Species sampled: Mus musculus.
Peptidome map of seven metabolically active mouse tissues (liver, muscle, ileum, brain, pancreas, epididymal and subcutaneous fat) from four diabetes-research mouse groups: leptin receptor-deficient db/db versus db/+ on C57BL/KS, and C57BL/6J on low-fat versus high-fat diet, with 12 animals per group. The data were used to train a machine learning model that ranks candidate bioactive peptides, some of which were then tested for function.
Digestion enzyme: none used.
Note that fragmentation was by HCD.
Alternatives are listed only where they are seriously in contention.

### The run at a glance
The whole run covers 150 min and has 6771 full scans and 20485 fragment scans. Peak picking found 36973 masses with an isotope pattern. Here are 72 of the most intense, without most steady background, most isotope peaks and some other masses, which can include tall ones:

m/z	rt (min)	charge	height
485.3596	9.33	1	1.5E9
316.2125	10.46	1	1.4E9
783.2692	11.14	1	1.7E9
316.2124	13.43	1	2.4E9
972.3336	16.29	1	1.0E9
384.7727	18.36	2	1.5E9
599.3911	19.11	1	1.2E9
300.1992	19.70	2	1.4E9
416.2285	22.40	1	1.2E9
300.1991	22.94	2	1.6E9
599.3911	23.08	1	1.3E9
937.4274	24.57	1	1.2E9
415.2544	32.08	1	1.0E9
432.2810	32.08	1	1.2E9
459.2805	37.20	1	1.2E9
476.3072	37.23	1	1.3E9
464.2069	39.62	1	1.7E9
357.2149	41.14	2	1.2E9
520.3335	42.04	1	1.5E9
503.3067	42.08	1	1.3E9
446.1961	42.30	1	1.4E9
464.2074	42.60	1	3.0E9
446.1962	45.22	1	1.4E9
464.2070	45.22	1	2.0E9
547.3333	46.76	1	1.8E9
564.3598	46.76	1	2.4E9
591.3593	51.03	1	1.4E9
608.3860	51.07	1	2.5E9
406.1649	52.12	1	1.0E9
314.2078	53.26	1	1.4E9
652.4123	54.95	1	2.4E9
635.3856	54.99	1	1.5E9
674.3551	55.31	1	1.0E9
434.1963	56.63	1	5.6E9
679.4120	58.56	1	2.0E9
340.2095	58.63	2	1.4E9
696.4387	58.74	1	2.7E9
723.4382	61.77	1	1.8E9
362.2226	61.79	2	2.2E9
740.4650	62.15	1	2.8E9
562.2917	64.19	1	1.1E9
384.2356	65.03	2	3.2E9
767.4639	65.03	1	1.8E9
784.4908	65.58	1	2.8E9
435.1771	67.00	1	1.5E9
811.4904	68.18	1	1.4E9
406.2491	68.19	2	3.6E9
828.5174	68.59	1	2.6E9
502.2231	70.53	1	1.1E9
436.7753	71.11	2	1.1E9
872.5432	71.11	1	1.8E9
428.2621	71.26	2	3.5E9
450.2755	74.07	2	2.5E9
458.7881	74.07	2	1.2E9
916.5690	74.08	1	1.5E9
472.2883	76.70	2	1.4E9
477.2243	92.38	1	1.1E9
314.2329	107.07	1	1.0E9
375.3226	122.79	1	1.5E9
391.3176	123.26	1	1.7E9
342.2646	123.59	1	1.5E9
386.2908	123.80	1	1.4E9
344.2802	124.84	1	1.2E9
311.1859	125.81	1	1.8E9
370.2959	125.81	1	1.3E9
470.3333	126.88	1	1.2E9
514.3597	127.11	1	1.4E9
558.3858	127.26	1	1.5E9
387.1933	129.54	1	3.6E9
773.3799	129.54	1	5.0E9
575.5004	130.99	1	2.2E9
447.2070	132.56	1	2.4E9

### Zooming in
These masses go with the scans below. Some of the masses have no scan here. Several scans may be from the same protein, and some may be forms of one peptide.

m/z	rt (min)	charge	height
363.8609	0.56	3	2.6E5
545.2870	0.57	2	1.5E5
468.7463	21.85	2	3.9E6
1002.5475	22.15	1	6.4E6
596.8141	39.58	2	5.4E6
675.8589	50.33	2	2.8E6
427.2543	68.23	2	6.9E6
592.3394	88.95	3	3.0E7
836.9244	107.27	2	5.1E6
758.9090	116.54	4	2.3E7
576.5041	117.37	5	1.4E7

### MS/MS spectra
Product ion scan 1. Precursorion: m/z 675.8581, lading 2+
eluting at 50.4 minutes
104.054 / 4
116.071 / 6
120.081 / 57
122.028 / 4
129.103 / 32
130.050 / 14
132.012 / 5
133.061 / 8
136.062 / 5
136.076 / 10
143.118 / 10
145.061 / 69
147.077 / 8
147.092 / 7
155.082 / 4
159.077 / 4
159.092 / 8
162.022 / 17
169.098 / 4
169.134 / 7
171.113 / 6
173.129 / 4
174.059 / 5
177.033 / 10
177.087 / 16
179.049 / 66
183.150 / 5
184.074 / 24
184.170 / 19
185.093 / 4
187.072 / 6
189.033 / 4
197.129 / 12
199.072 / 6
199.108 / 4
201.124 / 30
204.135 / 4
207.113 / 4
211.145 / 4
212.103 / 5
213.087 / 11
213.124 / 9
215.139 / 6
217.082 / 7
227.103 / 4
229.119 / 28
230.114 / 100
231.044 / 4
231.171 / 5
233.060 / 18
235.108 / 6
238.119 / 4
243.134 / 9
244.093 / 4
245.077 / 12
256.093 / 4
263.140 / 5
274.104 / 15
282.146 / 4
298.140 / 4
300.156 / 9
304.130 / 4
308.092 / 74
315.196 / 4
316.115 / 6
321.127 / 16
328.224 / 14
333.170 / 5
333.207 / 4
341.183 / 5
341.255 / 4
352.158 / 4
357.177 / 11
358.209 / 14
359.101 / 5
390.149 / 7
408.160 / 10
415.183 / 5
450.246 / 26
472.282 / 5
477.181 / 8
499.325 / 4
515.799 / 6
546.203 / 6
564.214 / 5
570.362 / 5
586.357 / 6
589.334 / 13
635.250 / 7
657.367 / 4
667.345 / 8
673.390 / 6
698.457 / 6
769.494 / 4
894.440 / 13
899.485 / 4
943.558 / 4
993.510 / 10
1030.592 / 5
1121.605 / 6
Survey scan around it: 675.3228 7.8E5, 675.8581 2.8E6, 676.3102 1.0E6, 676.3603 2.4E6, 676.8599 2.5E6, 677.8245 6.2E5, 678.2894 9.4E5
Peak identities: y1+ +N (133.061), y2+ +P (230.114), y3+ +K (358.209), y5+ +IV (570.362), y6+ +K (698.457), y7+ +A (769.494), y9+ +SS (943.558), y9++ (472.282), y10+ +S (1030.592), y10++ (515.799), y11++ +F (589.334), b1+ +[+42.0106]-M (174.059), b2+ +F (321.127), b3+ +S (408.160), b8+ (894.440), b9+ +V (993.510), b10+ +K (1121.605), y2-H2O+ (212.103), y2-NH3+ (213.087), y3-NH3+ (341.183), b3-H2O+ (390.149), b4-H2O+ (477.181), b5-H2O+ (564.214), b6-H2O+ (635.250), precursor-NH3++ (667.345), int KIV (341.255), M immonium (104.054), F immonium (120.081)
Matches:
  [+42.0106]-MFSSSAKIVKPN [firm, 99%]
Source protein: Small ribosomal subunit protein eS7 (Rps7, P62082)

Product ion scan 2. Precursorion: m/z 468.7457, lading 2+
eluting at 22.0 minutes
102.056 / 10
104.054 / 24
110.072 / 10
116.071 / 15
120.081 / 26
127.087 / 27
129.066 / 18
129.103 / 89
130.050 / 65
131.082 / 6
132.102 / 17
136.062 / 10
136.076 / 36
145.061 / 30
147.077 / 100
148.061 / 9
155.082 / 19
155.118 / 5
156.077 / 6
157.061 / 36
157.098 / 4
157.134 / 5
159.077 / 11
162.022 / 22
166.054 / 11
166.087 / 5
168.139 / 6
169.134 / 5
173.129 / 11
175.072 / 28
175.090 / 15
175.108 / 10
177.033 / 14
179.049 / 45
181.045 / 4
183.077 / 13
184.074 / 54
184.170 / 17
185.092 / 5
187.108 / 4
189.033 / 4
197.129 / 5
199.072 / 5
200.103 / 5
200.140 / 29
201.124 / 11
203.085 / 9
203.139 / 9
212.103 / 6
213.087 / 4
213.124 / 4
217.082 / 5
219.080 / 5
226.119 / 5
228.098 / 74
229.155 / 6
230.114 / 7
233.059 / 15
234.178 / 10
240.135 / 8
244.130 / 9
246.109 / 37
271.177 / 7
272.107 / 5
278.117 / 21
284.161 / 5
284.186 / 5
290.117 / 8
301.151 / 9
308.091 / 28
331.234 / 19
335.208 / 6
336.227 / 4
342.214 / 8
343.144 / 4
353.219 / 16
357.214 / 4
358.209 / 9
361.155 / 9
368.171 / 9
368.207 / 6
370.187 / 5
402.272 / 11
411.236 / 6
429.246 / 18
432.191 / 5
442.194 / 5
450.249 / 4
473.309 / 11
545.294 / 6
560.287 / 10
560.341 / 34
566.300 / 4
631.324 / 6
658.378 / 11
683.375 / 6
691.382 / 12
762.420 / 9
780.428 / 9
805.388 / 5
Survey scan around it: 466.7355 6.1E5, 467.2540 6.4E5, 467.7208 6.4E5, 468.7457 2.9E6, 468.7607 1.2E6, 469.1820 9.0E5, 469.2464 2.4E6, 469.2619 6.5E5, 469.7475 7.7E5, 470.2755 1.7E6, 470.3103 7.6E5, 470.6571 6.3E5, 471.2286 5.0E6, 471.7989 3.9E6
Peak identities: y1+ +I (132.102), y2+ +A (203.139), y3+ +K (331.234), y4+ +A (402.272), y5+ +A (473.309), y6+ +S (560.341), y7+ +M (691.382), y8+ +A (762.420), b2+ +SS (175.072), b3+ +A (246.109), b9+ (805.388), b2-H2O+ (157.061), b3-H2O+ (228.098), a2+ (147.077), int SAA-H2O (212.103), int SAA (230.114), int AAK (271.177), int SAM-H2O (272.107), int SAM (290.117), int AAKA (342.214), int SAAK (358.209), int AMSA (361.155), M immonium (104.054)
Matches:
  SSAMSAAKAI [firm, 99%]
Source protein: Malate dehydrogenase, cytoplasmic (Mdh1, P14152)

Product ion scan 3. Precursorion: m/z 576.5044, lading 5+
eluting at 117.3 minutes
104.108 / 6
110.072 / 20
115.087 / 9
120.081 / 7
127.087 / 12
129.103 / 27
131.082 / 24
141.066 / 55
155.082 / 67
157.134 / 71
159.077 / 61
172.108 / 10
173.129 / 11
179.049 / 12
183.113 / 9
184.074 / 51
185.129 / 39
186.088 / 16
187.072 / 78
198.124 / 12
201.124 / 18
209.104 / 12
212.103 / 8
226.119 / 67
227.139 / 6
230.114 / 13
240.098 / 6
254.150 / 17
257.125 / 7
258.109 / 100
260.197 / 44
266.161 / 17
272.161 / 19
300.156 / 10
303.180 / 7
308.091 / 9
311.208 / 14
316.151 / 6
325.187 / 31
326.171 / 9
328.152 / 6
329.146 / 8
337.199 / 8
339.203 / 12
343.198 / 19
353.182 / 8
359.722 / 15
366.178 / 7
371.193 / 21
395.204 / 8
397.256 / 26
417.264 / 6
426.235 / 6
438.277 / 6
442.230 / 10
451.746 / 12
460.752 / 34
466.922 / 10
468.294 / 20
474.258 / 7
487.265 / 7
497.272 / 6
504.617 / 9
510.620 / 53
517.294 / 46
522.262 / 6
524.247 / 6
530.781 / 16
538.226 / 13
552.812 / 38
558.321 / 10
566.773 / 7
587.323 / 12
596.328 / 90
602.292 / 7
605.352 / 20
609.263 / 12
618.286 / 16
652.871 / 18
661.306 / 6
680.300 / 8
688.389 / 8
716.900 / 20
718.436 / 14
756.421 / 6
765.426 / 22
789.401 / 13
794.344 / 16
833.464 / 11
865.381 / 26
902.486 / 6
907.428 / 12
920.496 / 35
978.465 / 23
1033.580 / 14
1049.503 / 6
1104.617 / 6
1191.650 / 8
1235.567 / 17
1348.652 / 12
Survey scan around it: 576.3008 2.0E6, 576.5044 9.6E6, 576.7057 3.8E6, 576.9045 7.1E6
Peak identities: nothing assigned
Matches: unidentified

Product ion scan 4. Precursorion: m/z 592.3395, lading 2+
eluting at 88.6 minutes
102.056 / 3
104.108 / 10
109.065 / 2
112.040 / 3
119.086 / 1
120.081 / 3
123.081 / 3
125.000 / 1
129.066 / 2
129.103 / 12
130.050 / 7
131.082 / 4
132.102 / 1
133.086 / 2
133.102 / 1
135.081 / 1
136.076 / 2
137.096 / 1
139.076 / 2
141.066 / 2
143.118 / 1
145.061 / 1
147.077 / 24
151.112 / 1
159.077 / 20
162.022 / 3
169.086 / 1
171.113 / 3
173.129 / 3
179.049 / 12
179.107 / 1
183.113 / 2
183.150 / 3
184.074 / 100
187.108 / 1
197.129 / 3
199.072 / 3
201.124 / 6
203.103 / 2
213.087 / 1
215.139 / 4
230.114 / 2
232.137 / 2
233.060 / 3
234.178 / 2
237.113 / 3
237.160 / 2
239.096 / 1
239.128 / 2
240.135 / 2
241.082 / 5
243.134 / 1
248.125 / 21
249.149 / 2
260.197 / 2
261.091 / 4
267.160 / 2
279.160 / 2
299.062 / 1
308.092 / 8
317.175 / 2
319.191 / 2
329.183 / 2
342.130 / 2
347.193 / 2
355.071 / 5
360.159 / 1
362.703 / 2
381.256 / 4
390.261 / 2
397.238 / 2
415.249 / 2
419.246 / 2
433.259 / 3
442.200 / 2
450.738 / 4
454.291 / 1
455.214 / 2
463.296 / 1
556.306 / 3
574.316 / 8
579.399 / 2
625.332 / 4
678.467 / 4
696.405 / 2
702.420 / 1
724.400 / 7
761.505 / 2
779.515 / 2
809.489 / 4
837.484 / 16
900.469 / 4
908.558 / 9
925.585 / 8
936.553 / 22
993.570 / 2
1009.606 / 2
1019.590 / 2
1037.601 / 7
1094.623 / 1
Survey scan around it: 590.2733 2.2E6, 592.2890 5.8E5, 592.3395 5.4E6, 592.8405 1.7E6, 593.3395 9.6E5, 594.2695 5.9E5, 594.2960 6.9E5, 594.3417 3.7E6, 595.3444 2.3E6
Peak identities: y2+ +GA (147.077), y3+ +T (248.125), y4+ +V (347.193), y9+ (925.585), y9++ (463.296), b1+ +[+42.0106]-S (130.050), b5+ (625.332), b6+ +V (724.400), b6++ (362.703), b7+ +L (837.484), b7++ (419.246), b8+ +V (936.553), b9+ +T (1037.601), b10+ +G (1094.623), y2-H2O+ (129.066), y3-H2O+ (230.114), y4-H2O+ (329.183), y9-NH3+ (908.558), y9-H2O++ (454.291), b2-H2O+ (241.082), b9-H2O+ (1019.590), a1+ (102.056), a6+ (696.405), a7+ (809.489), a9+ (1009.606), int PIRVL (579.399), int PIRVLV (678.467)
Matches:
  [+42.0106]-SEPIRVLVTGA [firm, 99%]
Source protein: Malate dehydrogenase, cytoplasmic (Mdh1, P14152)

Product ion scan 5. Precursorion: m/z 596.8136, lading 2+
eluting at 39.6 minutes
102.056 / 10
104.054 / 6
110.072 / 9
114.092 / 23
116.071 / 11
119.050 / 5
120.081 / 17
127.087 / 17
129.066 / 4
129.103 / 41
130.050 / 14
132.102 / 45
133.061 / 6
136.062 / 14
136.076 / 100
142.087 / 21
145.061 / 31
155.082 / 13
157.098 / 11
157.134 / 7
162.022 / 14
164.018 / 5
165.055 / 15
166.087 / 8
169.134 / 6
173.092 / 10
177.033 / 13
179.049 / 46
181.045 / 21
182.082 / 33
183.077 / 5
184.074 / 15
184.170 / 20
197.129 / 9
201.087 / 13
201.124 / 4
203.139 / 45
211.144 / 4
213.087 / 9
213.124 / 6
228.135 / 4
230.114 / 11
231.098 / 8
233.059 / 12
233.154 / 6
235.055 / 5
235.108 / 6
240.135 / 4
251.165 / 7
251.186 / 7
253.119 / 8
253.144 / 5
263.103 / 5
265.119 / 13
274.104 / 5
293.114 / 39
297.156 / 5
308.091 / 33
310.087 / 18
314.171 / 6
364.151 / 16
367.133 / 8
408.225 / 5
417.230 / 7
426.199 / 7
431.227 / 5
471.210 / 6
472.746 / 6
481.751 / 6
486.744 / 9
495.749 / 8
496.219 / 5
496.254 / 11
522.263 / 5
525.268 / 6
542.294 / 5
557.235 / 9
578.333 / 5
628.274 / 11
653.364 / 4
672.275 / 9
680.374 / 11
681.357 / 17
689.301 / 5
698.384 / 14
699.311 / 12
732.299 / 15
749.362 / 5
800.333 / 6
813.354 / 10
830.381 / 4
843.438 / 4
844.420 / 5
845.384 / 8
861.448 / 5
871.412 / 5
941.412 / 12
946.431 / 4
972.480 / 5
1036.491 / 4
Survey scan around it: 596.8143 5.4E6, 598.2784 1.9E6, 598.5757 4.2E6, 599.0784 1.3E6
Peak identities: y1+ +L (132.102), y2+ +A (203.139), b5+ (542.294), b7+ +GV (698.384), b8+ +Y (861.448), b8++ (431.227), b9++ +E (495.749), y1-H2O+ (114.092), y3-H2O+ (314.171), b3-NH3+ (297.156), b4-NH3+ (426.199), b5-NH3+ (525.268), b7-H2O+ (680.374), b7-NH3+ (681.357), b8-H2O+ (843.438), b8-NH3+ (844.420), b9-H2O+ (972.480), b9-H2O++ (486.744), b10-H2O++ (522.263), int YEA (364.151), E immonium (102.056), Y immonium (136.076)
Matches:
  QGKEVGVYEAL [good, 95%]
Source protein: Malate dehydrogenase, cytoplasmic (Mdh1, P14152)

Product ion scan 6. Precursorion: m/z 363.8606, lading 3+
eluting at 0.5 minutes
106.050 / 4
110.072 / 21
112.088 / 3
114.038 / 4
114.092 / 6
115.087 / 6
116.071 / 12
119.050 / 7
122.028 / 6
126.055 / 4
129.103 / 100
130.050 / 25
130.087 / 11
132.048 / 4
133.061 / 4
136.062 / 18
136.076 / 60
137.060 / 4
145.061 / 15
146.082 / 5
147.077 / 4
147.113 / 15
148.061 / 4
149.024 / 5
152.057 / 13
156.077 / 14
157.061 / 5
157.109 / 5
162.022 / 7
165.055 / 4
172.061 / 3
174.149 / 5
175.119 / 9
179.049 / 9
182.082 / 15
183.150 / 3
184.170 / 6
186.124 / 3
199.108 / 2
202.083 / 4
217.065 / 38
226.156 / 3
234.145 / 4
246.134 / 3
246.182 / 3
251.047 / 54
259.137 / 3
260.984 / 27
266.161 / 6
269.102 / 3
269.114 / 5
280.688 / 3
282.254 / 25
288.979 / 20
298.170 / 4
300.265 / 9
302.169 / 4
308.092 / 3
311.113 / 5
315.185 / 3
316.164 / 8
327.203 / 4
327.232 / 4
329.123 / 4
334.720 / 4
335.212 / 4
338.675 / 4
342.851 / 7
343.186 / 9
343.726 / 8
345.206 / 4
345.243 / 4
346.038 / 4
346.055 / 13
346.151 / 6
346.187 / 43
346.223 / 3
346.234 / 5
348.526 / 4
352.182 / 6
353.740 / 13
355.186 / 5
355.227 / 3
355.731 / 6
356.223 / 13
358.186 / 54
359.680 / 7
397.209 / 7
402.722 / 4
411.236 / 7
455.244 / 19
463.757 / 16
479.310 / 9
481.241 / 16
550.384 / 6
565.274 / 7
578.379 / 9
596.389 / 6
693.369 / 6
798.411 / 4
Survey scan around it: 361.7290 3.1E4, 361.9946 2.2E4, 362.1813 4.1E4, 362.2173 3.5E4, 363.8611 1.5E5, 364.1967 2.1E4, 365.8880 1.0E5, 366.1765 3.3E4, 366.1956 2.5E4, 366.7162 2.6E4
Peak identities: y1+ +Y (182.082), y2+ +S (269.114), y3+ +K (397.209), y3++ (199.108), y5++ +PH (316.164), y6++ +S (359.680), y8++ +KD (481.241), b2++ +KK (129.103), b6+ (693.369), b7++ +K (411.236), b6-NH3++ (338.675), b7-NH3++ (402.722), precursor-NH3+++ (358.186), H immonium (110.072), Y immonium (136.076)
Matches:
  KKDSPHKSY [firm, 99%]
Source protein: MICOS complex subunit Mic26 (Apoo, Q9DCZ4)

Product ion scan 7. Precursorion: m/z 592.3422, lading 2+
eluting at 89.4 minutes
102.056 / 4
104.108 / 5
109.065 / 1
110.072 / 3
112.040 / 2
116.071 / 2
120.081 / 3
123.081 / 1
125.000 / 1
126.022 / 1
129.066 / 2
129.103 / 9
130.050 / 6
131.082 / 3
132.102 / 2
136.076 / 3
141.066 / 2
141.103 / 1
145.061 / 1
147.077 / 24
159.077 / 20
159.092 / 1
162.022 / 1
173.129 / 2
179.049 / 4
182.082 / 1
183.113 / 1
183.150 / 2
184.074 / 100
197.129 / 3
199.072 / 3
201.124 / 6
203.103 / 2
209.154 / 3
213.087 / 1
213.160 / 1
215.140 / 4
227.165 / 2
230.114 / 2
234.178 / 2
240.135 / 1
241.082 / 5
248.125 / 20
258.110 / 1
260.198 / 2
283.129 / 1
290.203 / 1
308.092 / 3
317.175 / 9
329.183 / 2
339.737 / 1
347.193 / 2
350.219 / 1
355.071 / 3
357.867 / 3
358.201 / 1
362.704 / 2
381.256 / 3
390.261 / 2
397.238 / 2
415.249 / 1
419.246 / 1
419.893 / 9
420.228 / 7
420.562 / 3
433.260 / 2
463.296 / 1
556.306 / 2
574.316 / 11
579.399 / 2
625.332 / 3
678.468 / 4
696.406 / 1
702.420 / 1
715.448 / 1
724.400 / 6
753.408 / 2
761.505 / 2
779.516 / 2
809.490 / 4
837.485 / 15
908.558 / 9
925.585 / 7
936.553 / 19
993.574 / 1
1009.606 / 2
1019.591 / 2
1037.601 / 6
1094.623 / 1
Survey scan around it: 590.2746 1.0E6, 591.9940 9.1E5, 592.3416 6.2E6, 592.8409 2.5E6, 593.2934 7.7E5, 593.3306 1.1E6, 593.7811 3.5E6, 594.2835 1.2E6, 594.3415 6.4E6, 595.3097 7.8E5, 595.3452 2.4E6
The same precursor as scan 4. The peaks in common include scan 4's b8+, b9+, b10+, y2+, y3+, y4+, y9+ and y9++.
Peak identities: y2+ +GA (147.077), y3+ +T (248.125), y4+ +V (347.193), y7+ +RVL (715.448), y9+ +PI (925.585), y9++ (463.296), b1+ +[+42.0106]-S (130.050), b5+ (625.332), b6+ +V (724.400), b6++ (362.704), b7+ +L (837.485), b7++ (419.246), b8+ +V (936.553), b9+ +T (1037.601), b10+ +G (1094.623), y2-H2O+ (129.066), y3-H2O+ (230.114), y4-H2O+ (329.183), y9-NH3+ (908.558), b2-H2O+ (241.082), b9-H2O+ (1019.591), a1+ (102.056), a6+ (696.406), a7+ (809.490), a9+ (1009.606), int PIRVL (579.399), int PIRVLV (678.468)
Matches:
  [+42.0106]-SEPIRVLVTGA [good, 90%]
Source protein: Malate dehydrogenase, cytoplasmic (Mdh1, P14152)

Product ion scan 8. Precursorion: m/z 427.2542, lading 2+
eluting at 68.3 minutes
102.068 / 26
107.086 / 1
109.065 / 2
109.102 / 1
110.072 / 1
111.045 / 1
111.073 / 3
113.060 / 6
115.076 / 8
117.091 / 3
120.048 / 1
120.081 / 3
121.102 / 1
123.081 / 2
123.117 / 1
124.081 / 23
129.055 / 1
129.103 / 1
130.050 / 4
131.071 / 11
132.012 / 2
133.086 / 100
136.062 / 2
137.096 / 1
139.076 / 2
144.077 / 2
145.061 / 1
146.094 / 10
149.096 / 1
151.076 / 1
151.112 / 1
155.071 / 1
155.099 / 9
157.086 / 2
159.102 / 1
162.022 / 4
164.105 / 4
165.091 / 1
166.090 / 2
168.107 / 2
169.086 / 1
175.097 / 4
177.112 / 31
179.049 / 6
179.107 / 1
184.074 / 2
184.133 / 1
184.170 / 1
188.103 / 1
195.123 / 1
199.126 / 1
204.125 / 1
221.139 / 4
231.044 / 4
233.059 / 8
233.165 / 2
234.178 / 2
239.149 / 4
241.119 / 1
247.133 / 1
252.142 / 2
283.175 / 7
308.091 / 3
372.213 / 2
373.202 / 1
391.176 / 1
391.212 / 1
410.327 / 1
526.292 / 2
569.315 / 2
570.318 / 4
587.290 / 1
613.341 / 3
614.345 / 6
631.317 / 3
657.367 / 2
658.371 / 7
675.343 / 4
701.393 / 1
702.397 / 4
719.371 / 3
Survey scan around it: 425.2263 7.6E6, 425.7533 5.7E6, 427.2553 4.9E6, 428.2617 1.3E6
Peak identities: nothing assigned
Matches: no peptide assigned

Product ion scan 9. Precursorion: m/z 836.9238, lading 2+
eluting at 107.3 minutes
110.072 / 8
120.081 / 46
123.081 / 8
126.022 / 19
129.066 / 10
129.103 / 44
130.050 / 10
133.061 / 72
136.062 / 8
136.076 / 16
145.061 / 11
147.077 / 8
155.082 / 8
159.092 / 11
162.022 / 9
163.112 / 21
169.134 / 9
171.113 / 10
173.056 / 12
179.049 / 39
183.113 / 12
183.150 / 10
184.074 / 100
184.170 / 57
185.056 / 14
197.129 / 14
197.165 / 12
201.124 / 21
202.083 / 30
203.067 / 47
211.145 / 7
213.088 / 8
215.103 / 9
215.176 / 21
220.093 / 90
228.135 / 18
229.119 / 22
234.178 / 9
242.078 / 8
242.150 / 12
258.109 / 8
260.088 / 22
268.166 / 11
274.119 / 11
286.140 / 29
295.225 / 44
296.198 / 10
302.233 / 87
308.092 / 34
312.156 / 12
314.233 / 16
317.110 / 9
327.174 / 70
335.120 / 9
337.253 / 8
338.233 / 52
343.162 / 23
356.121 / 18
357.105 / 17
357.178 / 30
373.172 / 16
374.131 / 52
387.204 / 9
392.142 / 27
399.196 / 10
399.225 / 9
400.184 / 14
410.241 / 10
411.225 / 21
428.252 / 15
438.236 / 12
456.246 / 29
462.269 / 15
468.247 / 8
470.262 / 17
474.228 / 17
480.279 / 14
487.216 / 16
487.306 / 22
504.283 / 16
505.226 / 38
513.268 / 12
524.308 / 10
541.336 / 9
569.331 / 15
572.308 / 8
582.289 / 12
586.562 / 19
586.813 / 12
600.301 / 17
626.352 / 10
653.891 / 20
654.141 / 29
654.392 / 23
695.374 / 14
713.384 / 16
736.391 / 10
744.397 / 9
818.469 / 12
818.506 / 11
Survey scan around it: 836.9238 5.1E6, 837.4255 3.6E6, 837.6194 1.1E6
Peak identities: y1+ +N (133.061), y2+ +S (220.093), y3+ +D (335.120), y4+ +G (392.142), y5+ +I (505.226), b2+ +GA (129.066), b3+ +V (228.135), b4+ +D (343.162), b5+ +L (456.246), b6+ +L (569.331), b7+ +G (626.352), y2-H2O+ (202.083), y2-NH3+ (203.067), y3-H2O+ (317.110), y4-H2O+ (374.131), y5-H2O+ (487.216), y6-H2O+ (600.301), b5-H2O+ (438.236), a5+ (428.252), a6+ (541.336), int GDS-H2O (242.078), int GDS (260.088), int AVD (286.140), int GLDS (373.172), int AVDL (399.225)
Matches:
  GAVDLLGGGLDSLIGDSN [firm, 99%]
Source protein: AP-1 complex subunit beta-1 (Ap1b1, O35643)

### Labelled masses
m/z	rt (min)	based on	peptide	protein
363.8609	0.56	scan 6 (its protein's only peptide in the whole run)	KKDSPHKSY	Apoo (rests on one peptide)
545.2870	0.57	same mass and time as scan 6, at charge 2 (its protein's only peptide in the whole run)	KKDSPHKSY	Apoo (rests on one peptide)
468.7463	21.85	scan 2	SSAMSAAKAI	Mdh1
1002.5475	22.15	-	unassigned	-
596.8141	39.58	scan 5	QGKEVGVYEAL	Mdh1
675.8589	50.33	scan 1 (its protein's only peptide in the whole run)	[+42.0106]-MFSSSAKIVKPN	Rps7 (rests on one peptide)
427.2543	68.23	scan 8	unassigned	-
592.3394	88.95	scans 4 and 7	[+42.0106]-SEPIRVLVTGA	Mdh1
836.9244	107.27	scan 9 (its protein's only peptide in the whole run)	GAVDLLGGGLDSLIGDSN	Ap1b1 (rests on one peptide)
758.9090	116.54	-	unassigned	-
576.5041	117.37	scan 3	unassigned	-

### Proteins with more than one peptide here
- Scans 2, 4, 5 and 7: 3 peptides of Malate dehydrogenase, cytoplasmic (Mdh1, P14152). These scans cover residues 2-12, 203-213 and 241-250 of its 334 residues.